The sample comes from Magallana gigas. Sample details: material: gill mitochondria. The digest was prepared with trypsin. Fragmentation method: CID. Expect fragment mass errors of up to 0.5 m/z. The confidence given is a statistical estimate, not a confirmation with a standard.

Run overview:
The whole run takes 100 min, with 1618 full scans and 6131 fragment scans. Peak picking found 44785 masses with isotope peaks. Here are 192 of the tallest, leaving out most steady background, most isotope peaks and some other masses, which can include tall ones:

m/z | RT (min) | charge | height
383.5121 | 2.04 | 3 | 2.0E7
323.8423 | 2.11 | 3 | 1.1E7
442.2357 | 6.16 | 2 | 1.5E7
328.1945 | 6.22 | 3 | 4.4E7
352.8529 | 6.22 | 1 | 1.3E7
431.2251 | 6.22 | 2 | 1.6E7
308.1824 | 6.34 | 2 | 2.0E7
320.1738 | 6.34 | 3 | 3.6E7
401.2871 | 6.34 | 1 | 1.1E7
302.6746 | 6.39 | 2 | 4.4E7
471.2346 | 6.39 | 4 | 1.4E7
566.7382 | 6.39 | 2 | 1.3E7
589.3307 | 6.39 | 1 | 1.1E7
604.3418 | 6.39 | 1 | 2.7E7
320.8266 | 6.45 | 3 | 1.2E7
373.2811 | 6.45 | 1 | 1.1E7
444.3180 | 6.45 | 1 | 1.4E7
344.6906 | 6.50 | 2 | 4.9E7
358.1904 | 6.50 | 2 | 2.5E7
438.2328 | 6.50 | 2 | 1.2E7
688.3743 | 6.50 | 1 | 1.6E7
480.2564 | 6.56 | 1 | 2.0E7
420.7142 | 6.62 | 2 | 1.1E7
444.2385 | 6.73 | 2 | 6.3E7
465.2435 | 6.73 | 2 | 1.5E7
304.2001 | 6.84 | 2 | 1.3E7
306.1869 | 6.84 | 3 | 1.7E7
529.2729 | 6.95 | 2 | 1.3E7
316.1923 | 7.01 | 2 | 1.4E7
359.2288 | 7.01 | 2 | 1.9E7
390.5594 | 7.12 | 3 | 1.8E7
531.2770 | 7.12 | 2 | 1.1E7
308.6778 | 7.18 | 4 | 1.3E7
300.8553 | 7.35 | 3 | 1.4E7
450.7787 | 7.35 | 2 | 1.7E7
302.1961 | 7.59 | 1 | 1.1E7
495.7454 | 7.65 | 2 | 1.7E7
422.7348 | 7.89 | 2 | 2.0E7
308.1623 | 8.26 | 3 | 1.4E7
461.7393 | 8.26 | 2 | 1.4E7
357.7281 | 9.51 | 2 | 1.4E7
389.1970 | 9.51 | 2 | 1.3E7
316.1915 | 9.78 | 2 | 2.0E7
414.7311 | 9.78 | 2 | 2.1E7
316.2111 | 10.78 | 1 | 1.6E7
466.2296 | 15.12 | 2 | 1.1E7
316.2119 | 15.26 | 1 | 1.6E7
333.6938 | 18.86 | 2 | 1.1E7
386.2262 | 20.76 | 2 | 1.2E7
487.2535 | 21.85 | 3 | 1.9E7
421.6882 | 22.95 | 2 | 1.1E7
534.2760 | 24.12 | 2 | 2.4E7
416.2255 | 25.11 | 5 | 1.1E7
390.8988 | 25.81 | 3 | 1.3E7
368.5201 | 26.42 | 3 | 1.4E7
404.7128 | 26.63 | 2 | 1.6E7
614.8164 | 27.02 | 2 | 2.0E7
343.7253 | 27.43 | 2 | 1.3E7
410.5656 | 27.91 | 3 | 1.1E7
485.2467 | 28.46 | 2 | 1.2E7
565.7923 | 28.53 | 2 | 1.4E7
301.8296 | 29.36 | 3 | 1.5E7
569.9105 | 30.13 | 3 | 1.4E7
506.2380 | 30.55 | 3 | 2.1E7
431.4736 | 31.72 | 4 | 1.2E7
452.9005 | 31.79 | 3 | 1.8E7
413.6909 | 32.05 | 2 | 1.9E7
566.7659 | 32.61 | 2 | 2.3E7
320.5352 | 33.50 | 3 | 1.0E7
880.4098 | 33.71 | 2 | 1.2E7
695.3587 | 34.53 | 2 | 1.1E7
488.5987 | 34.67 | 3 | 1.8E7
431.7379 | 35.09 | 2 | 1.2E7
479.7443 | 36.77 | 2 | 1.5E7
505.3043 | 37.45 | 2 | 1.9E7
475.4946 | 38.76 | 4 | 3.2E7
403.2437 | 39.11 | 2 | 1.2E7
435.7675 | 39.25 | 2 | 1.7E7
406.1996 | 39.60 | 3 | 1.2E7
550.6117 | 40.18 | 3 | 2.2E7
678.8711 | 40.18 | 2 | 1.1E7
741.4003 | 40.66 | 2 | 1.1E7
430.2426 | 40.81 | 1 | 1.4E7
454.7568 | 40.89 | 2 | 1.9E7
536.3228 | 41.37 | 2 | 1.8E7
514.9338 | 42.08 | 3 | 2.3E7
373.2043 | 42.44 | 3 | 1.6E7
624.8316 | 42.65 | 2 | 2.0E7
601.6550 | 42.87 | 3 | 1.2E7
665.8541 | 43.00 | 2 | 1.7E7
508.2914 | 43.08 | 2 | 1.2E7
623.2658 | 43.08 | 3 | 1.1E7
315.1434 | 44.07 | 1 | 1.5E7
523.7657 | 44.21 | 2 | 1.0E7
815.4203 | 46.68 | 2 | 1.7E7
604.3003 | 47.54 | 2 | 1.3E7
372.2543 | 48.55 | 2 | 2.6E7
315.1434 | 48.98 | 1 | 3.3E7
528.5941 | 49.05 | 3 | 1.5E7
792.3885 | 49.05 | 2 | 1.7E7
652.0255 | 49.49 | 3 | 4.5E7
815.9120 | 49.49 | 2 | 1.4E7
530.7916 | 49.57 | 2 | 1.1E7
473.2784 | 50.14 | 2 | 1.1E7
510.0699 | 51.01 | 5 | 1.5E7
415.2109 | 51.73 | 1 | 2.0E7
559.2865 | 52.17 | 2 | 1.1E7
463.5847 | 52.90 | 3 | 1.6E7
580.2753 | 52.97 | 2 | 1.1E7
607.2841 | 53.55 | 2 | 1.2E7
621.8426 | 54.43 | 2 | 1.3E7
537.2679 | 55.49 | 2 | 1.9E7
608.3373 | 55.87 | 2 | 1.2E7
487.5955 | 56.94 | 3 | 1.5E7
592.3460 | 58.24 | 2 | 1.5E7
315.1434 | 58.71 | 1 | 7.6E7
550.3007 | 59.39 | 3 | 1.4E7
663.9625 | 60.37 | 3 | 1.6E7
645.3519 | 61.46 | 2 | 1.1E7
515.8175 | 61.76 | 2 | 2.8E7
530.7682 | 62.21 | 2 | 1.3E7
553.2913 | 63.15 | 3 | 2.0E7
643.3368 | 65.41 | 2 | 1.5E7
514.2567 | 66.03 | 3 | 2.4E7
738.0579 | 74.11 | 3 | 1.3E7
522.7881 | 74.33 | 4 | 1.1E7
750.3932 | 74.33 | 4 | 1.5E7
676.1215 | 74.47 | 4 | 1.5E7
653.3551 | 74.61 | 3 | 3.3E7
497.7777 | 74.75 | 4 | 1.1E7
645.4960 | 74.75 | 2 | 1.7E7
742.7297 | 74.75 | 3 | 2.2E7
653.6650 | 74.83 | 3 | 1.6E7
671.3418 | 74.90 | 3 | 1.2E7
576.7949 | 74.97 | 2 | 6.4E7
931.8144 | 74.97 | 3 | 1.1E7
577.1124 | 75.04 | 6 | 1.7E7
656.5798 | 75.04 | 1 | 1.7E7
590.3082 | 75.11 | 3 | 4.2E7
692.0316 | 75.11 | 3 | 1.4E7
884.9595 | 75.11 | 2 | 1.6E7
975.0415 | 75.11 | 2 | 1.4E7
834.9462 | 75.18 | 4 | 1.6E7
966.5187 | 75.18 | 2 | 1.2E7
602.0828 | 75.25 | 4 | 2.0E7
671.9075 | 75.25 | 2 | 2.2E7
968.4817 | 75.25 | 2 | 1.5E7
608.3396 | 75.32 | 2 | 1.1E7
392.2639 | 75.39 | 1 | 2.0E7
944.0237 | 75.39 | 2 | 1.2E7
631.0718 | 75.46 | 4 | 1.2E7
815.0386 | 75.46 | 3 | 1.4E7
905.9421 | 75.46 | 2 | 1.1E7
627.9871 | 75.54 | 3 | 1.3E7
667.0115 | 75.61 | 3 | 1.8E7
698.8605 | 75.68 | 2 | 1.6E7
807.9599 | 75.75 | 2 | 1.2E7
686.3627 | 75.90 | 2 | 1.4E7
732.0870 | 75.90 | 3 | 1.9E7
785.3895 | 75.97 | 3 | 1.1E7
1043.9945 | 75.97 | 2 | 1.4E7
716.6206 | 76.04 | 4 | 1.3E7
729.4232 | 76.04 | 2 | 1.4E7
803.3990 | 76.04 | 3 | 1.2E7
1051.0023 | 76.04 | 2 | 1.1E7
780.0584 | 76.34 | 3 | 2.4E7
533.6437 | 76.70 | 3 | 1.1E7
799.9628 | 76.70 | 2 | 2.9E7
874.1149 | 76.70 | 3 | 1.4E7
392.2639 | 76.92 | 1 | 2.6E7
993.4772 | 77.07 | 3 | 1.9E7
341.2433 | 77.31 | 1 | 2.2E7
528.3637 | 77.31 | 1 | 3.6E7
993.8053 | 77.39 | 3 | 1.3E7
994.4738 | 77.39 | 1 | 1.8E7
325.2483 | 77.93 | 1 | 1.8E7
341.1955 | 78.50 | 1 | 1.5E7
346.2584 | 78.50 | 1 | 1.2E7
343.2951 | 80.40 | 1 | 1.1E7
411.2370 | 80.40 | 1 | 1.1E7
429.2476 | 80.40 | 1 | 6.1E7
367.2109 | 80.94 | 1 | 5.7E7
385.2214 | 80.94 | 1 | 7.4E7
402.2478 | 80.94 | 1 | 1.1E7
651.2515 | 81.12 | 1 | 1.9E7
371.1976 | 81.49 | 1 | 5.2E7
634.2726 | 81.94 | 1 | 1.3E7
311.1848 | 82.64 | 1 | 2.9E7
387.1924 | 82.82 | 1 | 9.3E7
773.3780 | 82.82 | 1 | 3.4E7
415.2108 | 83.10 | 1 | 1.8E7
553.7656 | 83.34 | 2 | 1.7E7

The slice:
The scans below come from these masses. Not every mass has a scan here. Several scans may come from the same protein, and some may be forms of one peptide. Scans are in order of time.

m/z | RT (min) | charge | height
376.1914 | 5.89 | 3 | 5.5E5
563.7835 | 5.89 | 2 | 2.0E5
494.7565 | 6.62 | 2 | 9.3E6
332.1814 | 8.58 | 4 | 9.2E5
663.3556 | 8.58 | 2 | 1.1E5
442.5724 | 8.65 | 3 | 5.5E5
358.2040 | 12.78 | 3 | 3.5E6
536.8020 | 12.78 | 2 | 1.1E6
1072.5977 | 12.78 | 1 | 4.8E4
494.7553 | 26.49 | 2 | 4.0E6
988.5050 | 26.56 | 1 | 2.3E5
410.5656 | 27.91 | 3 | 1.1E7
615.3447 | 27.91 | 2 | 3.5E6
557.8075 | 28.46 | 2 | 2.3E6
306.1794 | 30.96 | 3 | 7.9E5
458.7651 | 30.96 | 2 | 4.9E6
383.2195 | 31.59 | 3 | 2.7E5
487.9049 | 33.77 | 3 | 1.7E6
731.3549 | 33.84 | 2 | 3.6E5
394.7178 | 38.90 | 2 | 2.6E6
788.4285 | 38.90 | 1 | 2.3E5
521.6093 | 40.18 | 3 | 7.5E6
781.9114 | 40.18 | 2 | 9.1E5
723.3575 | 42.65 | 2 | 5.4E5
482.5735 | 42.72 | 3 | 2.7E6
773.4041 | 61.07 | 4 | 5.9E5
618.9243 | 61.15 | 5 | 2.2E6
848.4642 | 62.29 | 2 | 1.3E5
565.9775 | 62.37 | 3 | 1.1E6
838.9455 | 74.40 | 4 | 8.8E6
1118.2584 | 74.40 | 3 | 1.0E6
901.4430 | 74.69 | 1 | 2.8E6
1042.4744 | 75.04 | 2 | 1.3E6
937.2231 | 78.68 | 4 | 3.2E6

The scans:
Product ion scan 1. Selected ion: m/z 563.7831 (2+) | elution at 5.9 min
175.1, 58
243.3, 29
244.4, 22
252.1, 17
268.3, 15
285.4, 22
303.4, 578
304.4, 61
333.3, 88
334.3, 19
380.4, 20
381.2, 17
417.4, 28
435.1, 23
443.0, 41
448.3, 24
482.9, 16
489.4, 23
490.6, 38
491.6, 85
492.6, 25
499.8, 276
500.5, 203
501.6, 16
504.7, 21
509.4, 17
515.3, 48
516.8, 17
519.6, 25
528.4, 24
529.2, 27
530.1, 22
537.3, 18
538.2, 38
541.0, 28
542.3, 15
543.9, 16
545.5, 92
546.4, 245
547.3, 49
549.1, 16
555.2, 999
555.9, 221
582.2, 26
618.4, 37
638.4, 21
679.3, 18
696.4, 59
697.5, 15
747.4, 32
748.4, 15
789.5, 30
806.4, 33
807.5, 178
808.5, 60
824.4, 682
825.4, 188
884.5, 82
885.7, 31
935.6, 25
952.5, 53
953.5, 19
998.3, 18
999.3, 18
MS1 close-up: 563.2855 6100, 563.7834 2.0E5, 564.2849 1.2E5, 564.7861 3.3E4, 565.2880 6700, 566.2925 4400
Marked peaks:
175.1  y1 +R
303.4  y2 +K
489.4  y4 +AD
618.4  y5 +E
747.4  y6 +E
884.5  y7 +H
499.8  y8++ +N
243.3  b2 +KN
380.4  b3 +H
638.4  b5 +EE
824.4  b7 +AD
952.5  b8 +K
806.4  b7-H2O
807.5  b7-NH3
555.2  precursor-H2O++
748.4  y6 M+1
808.5  b7-NH3 M+1
825.4  b7 M+1
885.7  y7 M+1
953.5  b8 M+1
Leading candidate: KNHEEADKR (near certain)

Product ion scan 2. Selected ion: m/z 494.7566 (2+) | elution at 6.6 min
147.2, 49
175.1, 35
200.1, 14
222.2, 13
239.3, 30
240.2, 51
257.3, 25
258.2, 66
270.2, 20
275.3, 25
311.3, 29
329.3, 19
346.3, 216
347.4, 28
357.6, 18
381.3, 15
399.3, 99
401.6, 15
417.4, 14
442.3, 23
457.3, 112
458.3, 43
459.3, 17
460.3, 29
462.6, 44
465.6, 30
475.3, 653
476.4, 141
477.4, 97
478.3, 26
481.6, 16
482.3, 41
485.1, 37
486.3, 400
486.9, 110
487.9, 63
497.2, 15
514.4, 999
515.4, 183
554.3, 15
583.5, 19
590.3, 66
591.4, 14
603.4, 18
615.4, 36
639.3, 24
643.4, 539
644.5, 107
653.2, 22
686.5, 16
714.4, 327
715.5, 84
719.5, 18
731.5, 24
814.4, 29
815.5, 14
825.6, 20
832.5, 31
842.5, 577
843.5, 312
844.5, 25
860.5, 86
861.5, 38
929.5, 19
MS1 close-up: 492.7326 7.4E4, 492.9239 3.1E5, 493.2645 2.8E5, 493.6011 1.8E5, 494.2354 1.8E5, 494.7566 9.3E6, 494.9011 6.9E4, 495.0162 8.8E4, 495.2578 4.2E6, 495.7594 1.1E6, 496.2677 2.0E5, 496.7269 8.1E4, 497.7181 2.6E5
Marked peaks:
147.2  y1 +K
275.3  y2 +Q
346.3  y3 +A
475.3  y4 +E
590.3  y5 +D
832.5  y7 +IE
399.3  b3 +RIE
514.4  b4 +D
643.4  b5 +E
714.4  b6 +A
842.5  b7 +Q
257.3  y2-H2O
258.2  y2-NH3
457.3  y4-H2O
615.4  a5
476.4  y4 M+1
515.4  b4 M+1
591.4  y5 M+1
644.5  b5 M+1
715.5  b6 M+1
843.5  b7 M+1
Leading candidate: RIEDEAQK (near certain)

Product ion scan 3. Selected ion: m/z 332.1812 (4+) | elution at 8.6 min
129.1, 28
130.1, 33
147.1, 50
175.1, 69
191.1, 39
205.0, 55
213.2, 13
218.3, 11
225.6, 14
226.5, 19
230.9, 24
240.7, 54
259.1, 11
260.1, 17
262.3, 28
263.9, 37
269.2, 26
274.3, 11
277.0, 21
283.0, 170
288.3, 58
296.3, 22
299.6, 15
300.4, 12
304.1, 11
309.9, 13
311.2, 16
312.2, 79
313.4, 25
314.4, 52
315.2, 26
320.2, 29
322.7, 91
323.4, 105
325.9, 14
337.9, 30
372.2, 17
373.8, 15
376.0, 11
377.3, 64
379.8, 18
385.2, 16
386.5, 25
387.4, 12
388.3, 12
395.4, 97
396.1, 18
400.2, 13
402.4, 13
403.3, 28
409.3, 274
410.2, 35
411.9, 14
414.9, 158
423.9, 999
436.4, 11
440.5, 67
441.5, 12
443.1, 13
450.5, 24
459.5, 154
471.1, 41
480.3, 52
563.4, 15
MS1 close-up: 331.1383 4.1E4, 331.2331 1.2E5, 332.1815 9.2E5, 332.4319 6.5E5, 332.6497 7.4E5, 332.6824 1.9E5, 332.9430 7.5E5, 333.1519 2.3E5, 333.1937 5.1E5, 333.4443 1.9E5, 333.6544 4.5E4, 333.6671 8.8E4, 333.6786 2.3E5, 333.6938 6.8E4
Marked peaks:
147.1  y1 +K
337.9  y6++
395.4  y7++ +D
423.9  y8++ +G
283.0  y8+++
459.5  y9++ +A
312.2  b3 +PDV
409.3  b4 +P
480.3  b5 +A
414.9  y8-H2O++
410.2  b4 M+1
Leading candidate: PDVPAGDVDKGKK (near certain)

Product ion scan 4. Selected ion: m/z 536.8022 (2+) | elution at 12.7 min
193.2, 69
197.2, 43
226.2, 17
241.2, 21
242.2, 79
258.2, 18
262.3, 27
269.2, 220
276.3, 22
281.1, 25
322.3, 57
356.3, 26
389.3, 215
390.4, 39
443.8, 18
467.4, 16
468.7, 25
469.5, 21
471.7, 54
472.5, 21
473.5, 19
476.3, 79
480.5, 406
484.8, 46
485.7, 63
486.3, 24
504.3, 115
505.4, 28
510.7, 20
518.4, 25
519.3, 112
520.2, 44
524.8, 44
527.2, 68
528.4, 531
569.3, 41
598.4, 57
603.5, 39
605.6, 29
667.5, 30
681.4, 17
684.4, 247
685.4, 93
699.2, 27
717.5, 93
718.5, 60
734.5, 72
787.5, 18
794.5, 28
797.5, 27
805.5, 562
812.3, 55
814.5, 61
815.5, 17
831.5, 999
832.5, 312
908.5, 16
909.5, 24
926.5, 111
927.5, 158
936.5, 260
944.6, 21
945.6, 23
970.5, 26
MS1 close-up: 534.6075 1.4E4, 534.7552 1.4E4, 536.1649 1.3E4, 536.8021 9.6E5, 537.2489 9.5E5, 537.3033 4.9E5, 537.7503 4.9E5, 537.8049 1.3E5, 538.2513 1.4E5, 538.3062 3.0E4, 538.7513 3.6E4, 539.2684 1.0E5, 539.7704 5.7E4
Marked peaks:
276.3  y2 +EK
389.3  y3 +L
504.3  y4 +D
717.5  y6 +NV
831.5  y7 +N
480.5  y8++ +K
242.2  b2 +IK
356.3  b3 +N
569.3  b5 +NV
684.4  b6 +D
797.5  b7 +L
926.5  b8 +E
258.2  y2-H2O
486.3  y4-H2O
814.5  y7-NH3
667.5  b6-NH3
908.5  b8-H2O
909.5  b8-NH3
390.4  y3 M+1
505.4  y4 M+1
685.4  b6 M+1
815.5  y7-NH3 M+1
832.5  y7 M+1
Leading candidate: IKNNVDLEK (near certain)

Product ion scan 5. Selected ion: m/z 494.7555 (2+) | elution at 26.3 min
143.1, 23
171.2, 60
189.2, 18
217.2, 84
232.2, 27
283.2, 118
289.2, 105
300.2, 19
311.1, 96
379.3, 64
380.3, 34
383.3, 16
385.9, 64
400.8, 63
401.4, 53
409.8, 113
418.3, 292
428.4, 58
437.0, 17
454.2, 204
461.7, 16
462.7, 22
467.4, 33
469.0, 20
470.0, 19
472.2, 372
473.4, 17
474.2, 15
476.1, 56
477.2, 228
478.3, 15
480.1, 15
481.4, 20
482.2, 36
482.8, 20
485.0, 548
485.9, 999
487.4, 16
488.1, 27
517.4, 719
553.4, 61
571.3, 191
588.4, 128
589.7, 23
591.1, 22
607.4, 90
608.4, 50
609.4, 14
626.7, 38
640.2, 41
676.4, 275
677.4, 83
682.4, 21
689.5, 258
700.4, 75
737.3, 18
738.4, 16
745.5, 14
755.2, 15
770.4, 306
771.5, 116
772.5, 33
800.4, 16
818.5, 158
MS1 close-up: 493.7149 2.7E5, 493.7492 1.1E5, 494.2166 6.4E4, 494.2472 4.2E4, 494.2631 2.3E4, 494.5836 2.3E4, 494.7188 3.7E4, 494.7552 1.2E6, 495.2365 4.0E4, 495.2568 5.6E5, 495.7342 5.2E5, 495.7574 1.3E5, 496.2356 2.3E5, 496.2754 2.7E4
Marked peaks:
289.2  y2 +NR
418.3  y3 +E
517.4  y4 +V
588.4  y5 +A
689.5  y6 +T
818.5  y7 +E
409.8  y7++
171.2  b2 +GI
472.2  b5 +ETA
571.3  b6 +V
700.4  b7 +E
454.2  b5-H2O
553.4  b6-H2O
682.4  b7-H2O
143.1  a2
485.9  precursor-H2O++
473.4  b5 M+1
Leading candidate: GIETAVENR (near certain)

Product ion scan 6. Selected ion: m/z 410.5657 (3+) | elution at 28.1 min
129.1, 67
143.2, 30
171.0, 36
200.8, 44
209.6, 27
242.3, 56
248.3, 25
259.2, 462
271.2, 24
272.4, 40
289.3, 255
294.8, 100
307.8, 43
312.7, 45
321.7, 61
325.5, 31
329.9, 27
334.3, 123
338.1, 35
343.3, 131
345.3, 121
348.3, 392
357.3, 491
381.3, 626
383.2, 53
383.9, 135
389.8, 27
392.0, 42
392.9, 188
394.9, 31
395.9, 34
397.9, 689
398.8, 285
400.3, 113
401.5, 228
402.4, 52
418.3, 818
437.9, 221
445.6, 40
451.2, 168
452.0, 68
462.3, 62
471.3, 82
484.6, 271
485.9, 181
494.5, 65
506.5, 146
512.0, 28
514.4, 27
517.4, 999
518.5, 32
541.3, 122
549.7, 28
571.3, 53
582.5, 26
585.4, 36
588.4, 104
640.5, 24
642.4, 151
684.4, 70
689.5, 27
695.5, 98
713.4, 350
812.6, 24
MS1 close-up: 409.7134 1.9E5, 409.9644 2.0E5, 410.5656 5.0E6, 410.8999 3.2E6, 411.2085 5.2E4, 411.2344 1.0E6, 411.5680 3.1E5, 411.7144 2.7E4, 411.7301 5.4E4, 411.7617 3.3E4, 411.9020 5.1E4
Against scan 5, this peptide measures about 241.18 Da heavier. Shared peaks include that scan's y2, y3, y4, y5 and y6. Shifted by that mass: that scan's b5 to 713.4 (b7 here), b6 to 812.6 (b8 here).
Marked peaks:
289.3  y2 +NR
418.3  y3 +E
517.4  y4 +V
259.2  y4++
588.4  y5 +A
294.8  y5++
689.5  y6 +T
345.3  y6++
242.3  b2 +LK
541.3  b5 +GIE
642.4  b6 +T
321.7  b6++
713.4  b7 +A
357.3  b7++
812.6  b8 +V
471.3  b9++ +E
400.3  y3-H2O
695.5  b7-H2O
348.3  b7-H2O++
397.9  b8-H2O++
518.5  y4 M+1
Leading candidate: LKGIETAVENR (near certain)

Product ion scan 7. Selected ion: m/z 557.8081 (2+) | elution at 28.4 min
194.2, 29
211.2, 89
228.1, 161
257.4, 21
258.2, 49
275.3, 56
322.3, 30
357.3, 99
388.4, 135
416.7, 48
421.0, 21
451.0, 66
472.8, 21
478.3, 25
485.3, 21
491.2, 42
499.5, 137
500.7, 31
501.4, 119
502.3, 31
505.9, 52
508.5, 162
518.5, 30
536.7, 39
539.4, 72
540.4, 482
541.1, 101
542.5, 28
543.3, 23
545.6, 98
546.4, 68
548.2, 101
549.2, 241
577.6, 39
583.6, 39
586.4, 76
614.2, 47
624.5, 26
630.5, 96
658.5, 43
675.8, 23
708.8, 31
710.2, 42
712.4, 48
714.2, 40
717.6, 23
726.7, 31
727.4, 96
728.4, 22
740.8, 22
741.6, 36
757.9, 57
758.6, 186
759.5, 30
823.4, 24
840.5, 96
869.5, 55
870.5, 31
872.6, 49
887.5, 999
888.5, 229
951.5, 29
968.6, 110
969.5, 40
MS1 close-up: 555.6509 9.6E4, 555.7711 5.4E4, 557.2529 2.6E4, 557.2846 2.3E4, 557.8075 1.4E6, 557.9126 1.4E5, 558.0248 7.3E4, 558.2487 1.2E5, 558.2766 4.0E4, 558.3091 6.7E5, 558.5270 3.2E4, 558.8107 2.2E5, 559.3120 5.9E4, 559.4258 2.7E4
Marked peaks:
275.3  y2 +QK
388.4  y3 +L
501.4  y4 +L
630.5  y5 +E
758.6  y6 +Q
887.5  y7 +E
508.5  y8++ +Q
228.1  b2 +VQ
357.3  b3 +E
485.3  b4 +Q
614.2  b5 +E
727.4  b6 +L
840.5  b7 +L
968.6  b8 +Q
258.2  y2-NH3
869.5  y7-H2O
499.5  y8-H2O++
211.2  b2-NH3
951.5  b8-NH3
549.2  precursor-H2O++
502.3  y4 M+1
728.4  b6 M+1
759.5  y6 M+1
888.5  y7 M+1
969.5  b8 M+1
Leading candidate: VQEQELLQK (near certain)

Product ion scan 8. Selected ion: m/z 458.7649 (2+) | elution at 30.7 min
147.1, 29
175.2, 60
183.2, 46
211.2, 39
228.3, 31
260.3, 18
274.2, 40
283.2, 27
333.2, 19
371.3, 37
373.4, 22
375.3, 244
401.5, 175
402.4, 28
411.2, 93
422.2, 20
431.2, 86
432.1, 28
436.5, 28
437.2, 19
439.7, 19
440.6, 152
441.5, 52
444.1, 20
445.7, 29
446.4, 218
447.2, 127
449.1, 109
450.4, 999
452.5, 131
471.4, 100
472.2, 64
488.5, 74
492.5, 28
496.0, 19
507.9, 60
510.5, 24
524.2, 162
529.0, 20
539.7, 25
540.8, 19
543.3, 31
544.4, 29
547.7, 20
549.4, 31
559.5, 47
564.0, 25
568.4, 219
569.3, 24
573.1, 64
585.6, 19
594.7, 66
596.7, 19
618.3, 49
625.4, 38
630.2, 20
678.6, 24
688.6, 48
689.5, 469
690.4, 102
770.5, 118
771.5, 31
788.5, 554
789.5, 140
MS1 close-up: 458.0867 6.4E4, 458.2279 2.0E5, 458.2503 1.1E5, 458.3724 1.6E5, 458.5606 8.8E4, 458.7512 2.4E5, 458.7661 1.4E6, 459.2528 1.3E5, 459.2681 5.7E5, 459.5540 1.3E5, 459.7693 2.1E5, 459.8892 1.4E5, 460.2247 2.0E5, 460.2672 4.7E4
Marked peaks:
147.1  y1 +K
260.3  y2 +L
446.4  y3 +W
618.3  y5 +GD
689.5  y6 +A
788.5  y7 +V
228.3  b2 +KV
471.4  b5 +AGD
770.5  b7 +WL
543.3  y4-H2O
211.2  b2-NH3
690.4  y6 M+1
789.5  y7 M+1
Leading candidate: KVAGDWLK (near certain)

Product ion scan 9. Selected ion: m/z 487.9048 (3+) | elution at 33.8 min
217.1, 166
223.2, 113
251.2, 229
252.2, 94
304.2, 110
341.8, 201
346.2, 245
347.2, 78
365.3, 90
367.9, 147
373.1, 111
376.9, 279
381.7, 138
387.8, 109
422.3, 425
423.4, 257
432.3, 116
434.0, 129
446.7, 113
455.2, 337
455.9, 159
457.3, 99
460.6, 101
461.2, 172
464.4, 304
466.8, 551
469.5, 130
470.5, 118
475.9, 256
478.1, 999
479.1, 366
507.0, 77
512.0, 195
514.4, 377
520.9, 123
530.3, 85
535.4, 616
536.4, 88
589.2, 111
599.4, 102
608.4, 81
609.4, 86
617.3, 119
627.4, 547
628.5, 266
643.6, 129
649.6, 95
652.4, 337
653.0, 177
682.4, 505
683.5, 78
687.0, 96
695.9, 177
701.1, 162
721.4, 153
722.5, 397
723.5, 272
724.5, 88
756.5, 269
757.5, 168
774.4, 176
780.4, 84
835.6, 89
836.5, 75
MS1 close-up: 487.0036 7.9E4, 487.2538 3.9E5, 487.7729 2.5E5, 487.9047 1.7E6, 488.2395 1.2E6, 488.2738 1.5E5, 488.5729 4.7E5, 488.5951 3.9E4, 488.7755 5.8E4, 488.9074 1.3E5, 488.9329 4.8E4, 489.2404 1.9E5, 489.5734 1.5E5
Marked peaks:
365.3  y3 +FAK
422.3  y4 +G
535.4  y5 +L
682.4  y6 +M[+15.9949]
341.8  y6++
466.8  y8++ +SY
652.4  y11++ +KQD
695.9  y12++ +S
530.3  b5
617.3  b6 +S
780.4  b7 +Y
520.9  b9++ +M[+15.9949]L
455.2  b8-H2O++
464.4  b8++ or y12+++
536.4  y5 M+1
683.5  y6 M+1
Leading candidate: ASKQDSYM[+15.9949]LGFAK (near certain)

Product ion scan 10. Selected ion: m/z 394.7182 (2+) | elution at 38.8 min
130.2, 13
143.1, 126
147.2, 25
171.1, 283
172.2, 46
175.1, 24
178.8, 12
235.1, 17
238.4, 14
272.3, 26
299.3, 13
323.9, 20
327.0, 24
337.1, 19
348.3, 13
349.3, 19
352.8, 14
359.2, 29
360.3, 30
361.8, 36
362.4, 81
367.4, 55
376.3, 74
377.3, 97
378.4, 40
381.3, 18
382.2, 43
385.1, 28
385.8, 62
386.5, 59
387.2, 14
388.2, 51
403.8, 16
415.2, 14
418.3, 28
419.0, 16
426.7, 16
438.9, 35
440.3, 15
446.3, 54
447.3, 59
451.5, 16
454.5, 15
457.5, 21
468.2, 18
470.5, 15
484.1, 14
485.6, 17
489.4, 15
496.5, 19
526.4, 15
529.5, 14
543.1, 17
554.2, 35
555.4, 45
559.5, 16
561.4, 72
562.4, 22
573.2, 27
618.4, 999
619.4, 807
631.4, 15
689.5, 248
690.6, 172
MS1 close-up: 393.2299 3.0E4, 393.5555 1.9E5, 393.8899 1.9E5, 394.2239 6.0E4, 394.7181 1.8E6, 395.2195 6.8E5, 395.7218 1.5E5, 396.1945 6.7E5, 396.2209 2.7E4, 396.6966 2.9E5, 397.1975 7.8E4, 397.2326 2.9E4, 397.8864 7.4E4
Against scan 8, this peptide measures about 128.09 Da lighter. Recurring here: that scan's y1, y3, y5 and y6.
Marked peaks:
147.2  y1 +K
446.3  y3 +WL
561.4  y4 +D
618.4  y5 +G
689.5  y6 +A
171.1  b2 +VA
143.1  a2
385.8  precursor-H2O++
562.4  y4 M+1
Leading candidate: VAGDWLK (very likely)

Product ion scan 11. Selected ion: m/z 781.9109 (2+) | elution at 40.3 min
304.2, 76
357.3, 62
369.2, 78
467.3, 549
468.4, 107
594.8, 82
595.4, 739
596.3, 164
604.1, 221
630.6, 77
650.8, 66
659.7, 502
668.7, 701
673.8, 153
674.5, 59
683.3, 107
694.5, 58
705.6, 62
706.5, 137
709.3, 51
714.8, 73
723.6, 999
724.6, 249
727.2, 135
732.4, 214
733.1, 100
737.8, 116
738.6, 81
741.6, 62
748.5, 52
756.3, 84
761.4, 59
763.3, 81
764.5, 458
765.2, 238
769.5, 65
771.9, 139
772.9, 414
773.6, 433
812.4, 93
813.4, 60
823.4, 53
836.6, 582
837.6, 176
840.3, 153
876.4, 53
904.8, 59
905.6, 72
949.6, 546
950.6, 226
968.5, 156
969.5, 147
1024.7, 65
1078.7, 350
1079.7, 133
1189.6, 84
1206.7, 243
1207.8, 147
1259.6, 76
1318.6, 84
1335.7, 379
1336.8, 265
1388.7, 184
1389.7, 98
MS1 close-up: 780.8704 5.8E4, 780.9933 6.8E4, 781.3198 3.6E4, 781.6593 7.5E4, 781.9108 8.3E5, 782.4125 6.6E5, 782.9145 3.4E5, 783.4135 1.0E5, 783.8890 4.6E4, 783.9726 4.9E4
Relative to scan 7, this peptide measures about 448.21 Da heavier. Recurring here: that scan's b3 and b8. Shifted by that mass: that scan's y3 to 836.6 (y6 here), y4 to 949.6 (y7 here), y5 to 1078.7 (y8 here), y6 to 1206.7 (y9 here), y7 to 1335.7 (y10 here).
Marked peaks:
304.2  y2 +ER
467.3  y3 +Y
595.4  y4 +K
836.6  y6 +LQ
949.6  y7 +L
1078.7  y8 +E
1206.7  y9 +Q
604.1  y9++
1335.7  y10 +E
668.7  y10++
732.4  y11++ +Q
357.3  b3 +VQE
968.5  b8
1259.6  b10 +KY
1388.7  b11 +E
706.5  y5-NH3
1189.6  y9-NH3
1318.6  y10-NH3
709.3  b6-H2O
823.4  b7-NH3
723.6  y11-H2O++ or y5
772.9  precursor-H2O++
468.4  y3 M+1
837.6  y6 M+1
950.6  y7 M+1
1207.8  y9 M+1
1336.8  y10 M+1
1389.7  b11 M+1
Leading candidate: VQEQELLQKYER (near certain)

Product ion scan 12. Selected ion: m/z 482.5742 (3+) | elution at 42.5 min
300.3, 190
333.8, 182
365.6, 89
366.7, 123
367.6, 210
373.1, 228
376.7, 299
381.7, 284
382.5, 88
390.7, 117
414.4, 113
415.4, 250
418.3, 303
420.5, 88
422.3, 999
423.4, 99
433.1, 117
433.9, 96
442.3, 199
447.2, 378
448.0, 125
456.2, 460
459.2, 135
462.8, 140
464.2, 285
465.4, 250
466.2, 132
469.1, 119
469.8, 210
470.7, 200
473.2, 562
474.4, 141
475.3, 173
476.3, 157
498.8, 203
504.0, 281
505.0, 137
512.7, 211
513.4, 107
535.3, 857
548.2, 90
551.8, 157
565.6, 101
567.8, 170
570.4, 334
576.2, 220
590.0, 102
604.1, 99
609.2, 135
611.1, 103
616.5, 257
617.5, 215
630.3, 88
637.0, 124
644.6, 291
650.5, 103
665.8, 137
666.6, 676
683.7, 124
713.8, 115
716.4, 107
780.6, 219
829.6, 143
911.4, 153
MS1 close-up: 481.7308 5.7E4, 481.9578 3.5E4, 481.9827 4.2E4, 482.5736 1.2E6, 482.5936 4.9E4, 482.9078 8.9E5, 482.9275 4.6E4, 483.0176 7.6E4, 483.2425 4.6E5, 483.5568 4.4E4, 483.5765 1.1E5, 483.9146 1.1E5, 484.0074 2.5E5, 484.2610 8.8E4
Compared with scan 9, the neutral mass is about 15.99 Da lighter. Recurring here: that scan's b7, y4 and y5. Moved by the same mass, divided by the ion's charge: that scan's y6 to 666.6, y6++ to 333.8, y11++ to 644.6.
Marked peaks:
422.3  y4
535.3  y5 +L
666.6  y6 +M
333.8  y6++
829.6  y7 +Y
644.6  y11++
780.6  b7
390.7  b7++
456.2  b8++ +M
650.5  b12++
415.4  b4 or y7++
459.2  y8++ or y12+++
423.4  y4 M+1
Leading candidate: ASKQDSYMLGFAK (near certain)

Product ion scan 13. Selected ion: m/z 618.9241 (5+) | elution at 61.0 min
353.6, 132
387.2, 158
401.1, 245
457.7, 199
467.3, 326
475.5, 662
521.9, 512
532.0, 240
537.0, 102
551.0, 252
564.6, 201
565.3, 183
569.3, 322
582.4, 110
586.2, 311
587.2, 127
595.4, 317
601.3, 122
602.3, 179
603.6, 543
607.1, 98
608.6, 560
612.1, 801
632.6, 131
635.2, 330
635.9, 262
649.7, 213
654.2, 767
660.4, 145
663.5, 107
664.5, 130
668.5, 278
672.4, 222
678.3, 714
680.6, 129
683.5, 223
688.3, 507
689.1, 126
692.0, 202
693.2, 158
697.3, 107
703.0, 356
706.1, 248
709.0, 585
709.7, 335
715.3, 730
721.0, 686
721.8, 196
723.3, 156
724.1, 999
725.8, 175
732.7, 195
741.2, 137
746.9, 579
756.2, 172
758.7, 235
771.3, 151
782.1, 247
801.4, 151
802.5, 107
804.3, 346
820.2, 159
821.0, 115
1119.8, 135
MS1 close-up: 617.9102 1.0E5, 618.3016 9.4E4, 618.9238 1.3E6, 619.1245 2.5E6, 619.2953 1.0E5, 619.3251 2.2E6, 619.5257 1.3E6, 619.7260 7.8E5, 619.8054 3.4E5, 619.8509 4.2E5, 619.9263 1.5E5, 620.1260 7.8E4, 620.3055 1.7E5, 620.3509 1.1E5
Relative to scan 11, this peptide measures about 1527.78 Da heavier. The peaks in common include that scan's y3, y4 and y10++.
Marked peaks:
467.3  y3 +YER
595.4  y4 +K
723.3  y5 +Q
475.5  y7++ +LL
668.5  y10++ +EQE
782.1  y12++ +VQ
564.6  y13+++ +K
602.3  y14+++ +L
635.2  y15+++ +V
678.3  y16+++ +E
721.0  y17+++ +Q
758.7  y18+++ +L
804.3  y19+++ +H
586.2  b16+++
801.4  b8-NH3
692.0  b13-H2O++
Leading candidate: QAAAHSDHLQEVLKVQEQELLQKYER (near certain)

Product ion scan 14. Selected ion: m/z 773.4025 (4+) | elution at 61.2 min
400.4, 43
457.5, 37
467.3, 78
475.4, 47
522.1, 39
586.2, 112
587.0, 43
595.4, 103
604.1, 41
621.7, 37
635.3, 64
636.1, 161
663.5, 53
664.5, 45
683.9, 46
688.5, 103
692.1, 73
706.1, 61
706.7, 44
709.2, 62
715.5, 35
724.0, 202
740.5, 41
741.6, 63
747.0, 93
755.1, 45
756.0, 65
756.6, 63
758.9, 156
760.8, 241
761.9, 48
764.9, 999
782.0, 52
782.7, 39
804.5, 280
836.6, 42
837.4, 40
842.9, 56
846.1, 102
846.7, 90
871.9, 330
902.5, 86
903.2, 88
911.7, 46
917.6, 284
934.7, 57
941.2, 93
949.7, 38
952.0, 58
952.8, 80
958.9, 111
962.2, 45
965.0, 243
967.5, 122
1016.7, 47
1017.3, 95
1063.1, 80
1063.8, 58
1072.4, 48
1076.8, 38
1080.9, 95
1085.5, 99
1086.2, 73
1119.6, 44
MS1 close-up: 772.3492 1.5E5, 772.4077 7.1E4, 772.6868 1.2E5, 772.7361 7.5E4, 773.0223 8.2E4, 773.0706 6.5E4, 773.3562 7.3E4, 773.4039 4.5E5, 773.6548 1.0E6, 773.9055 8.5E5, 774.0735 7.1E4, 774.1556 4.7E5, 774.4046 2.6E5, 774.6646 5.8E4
The same neutral mass as scan 13, in a different charge state and at about the same time. Recurring here: that scan's y3, y4 and y19+++.
Marked peaks:
467.3  y3 +YER
595.4  y4 +K
846.1  y13++
902.5  y14++ +L
952.0  y15++ +V
1016.7  y16++ +E
1080.9  y17++ +Q
804.5  y19+++ +HL
871.9  y21+++ +SD
941.2  y23+++ +AH
764.9  b14++
Leading candidate: QAAAHSDHLQEVLKVQEQELLQKYER (near certain)

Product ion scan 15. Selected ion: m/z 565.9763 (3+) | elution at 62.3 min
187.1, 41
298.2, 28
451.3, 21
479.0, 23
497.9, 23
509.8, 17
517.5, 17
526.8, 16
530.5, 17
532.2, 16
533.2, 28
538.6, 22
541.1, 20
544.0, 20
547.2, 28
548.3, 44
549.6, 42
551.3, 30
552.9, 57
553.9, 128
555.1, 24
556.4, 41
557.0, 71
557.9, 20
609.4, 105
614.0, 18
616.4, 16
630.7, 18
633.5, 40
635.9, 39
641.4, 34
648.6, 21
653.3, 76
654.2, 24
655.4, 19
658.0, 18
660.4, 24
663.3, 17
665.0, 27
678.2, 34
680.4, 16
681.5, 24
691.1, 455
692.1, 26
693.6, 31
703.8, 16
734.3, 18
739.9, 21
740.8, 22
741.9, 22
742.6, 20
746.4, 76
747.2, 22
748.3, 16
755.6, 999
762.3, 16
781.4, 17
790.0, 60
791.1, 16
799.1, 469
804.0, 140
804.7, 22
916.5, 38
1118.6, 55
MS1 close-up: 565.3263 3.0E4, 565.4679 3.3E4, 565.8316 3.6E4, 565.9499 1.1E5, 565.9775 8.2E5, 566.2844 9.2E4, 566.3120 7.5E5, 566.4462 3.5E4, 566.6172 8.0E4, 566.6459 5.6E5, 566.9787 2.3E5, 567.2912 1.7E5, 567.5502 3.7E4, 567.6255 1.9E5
Marked peaks:
551.3  y4
1118.6  y9
609.4  y10++ +V
691.1  y11++ +Y
755.6  y12++ +E
799.1  y13++ +S
187.1  b2 +VS
Leading candidate: VSEYVPEIVEYIKK (near certain)

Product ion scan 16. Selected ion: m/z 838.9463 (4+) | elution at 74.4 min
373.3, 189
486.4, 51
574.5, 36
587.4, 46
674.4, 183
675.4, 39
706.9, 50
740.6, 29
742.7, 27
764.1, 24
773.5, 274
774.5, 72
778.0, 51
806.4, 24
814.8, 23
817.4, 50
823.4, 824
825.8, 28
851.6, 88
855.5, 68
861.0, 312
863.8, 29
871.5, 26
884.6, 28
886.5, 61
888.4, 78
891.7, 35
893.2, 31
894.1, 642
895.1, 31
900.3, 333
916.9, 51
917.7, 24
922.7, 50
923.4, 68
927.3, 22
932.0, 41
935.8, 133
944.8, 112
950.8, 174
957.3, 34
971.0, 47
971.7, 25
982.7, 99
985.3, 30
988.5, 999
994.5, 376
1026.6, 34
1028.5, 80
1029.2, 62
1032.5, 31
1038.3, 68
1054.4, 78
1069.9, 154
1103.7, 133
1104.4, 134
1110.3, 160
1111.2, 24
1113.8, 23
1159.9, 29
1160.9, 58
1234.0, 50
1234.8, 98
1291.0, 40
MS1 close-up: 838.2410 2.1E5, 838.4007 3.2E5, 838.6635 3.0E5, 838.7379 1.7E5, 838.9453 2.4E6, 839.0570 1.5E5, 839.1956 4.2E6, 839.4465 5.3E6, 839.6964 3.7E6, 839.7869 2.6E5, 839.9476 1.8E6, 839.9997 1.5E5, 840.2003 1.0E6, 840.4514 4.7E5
Marked peaks:
373.3  y3 +PEK
486.4  y4 +I
587.4  y5 +T
674.4  y6 +S
773.5  y7 +V
886.5  y8 +I
871.5  y15++
900.3  y16++ +G
935.8  y17++ +A
971.0  y18++ +A
1028.5  y19++ +D
1110.3  y20++ +Y
1159.9  y21++ +V
778.0  b15++
932.0  b18++ +GNH
1103.7  b21++ +PFV
823.4  b23+++ +NM[+15.9949]
1291.0  b24++ +I
861.0  b24+++
894.1  b25+++ +V
994.5  b28+++ +STI
1069.9  b30+++ +PE
950.8  b27-H2O+++
675.4  y6 M+1
774.5  y7 M+1
Leading candidate: LKPLGNEIVAVYDAAGNHPFVNM[+15.9949]IVSTIPEK (near certain)

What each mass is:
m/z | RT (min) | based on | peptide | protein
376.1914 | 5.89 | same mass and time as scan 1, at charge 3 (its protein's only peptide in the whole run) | KNHEEADKR | Glucosidase 2 subunit beta (A0A8W8L0L3) (rests on one peptide)
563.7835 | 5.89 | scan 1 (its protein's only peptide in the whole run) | KNHEEADKR | Glucosidase 2 subunit beta (A0A8W8L0L3) (rests on one peptide)
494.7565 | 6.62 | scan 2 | RIEDEAQK | MICOS complex subunit MIC60 (A0A8W8IMY3)
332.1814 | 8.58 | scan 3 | PDVPAGDVDKGKK | Cytochrome c domain-containing protein (A0A8W8MEF6)
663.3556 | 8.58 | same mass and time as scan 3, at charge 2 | PDVPAGDVDKGKK | Cytochrome c domain-containing protein (A0A8W8MEF6)
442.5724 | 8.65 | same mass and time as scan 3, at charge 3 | PDVPAGDVDKGKK | Cytochrome c domain-containing protein (A0A8W8MEF6)
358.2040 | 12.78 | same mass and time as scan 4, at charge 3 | IKNNVDLEK | MICOS complex subunit MIC60 (A0A8W8IMY3)
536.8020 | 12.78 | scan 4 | IKNNVDLEK | MICOS complex subunit MIC60 (A0A8W8IMY3)
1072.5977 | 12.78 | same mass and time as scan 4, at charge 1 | IKNNVDLEK | MICOS complex subunit MIC60 (A0A8W8IMY3)
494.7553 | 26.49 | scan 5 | GIETAVENR | MICOS complex subunit MIC60 (A0A8W8IMY3)
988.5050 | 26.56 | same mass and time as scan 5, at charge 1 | GIETAVENR | MICOS complex subunit MIC60 (A0A8W8IMY3)
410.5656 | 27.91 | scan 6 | LKGIETAVENR | MICOS complex subunit MIC60 (A0A8W8IMY3)
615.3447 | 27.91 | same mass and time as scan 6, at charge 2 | LKGIETAVENR | MICOS complex subunit MIC60 (A0A8W8IMY3)
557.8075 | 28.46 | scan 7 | VQEQELLQK | MICOS complex subunit MIC60 (A0A8W8IMY3)
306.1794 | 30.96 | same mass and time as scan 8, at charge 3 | KVAGDWLK | MICOS complex subunit MIC60 (A0A8W8IMY3)
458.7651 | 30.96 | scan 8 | KVAGDWLK | MICOS complex subunit MIC60 (A0A8W8IMY3)
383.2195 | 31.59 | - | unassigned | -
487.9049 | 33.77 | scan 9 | ASKQDSYM[+15.9949]LGFAK | ADP/ATP translocase (K1R0Y9)
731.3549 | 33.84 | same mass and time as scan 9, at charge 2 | ASKQDSYM[+15.9949]LGFAK | ADP/ATP translocase (K1R0Y9)
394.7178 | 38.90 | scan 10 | VAGDWLK | MICOS complex subunit MIC60 (A0A8W8IMY3)
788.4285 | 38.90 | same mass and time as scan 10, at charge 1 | VAGDWLK | MICOS complex subunit MIC60 (A0A8W8IMY3)
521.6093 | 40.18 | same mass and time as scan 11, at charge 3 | VQEQELLQKYER | MICOS complex subunit MIC60 (A0A8W8IMY3)
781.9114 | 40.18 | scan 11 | VQEQELLQKYER | MICOS complex subunit MIC60 (A0A8W8IMY3)
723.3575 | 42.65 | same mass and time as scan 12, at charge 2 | ASKQDSYMLGFAK | ADP/ATP translocase (K1R0Y9)
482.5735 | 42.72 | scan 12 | ASKQDSYMLGFAK | ADP/ATP translocase (K1R0Y9)
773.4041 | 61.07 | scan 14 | QAAAHSDHLQEVLKVQEQELLQKYER | MICOS complex subunit MIC60 (A0A8W8IMY3)
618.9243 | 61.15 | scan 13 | QAAAHSDHLQEVLKVQEQELLQKYER | MICOS complex subunit MIC60 (A0A8W8IMY3)
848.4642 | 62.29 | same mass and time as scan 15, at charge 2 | VSEYVPEIVEYIKK | Cysteine--tRNA ligase, cytoplasmic (A0A8W8MSS6)
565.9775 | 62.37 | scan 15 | VSEYVPEIVEYIKK | Cysteine--tRNA ligase, cytoplasmic (A0A8W8MSS6)
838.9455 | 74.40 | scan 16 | LKPLGNEIVAVYDAAGNHPFVNM[+15.9949]IVSTIPEK | MICOS complex subunit MIC60 (A0A8W8IMY3)
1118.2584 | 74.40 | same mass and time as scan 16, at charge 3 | LKPLGNEIVAVYDAAGNHPFVNM[+15.9949]IVSTIPEK | MICOS complex subunit MIC60 (A0A8W8IMY3)
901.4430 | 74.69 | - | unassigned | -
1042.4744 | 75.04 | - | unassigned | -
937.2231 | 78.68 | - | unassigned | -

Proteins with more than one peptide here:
- Scans 2, 4, 5, 6, 7, 8, 10, 11, 13, 14 and 16: 10 peptides of MICOS complex subunit MIC60 (A0A8W8IMY3, Magallana gigas). These scans cover residues 389-405, 427-452, 476-486, 524-554 and 656-663 of its 691 residues.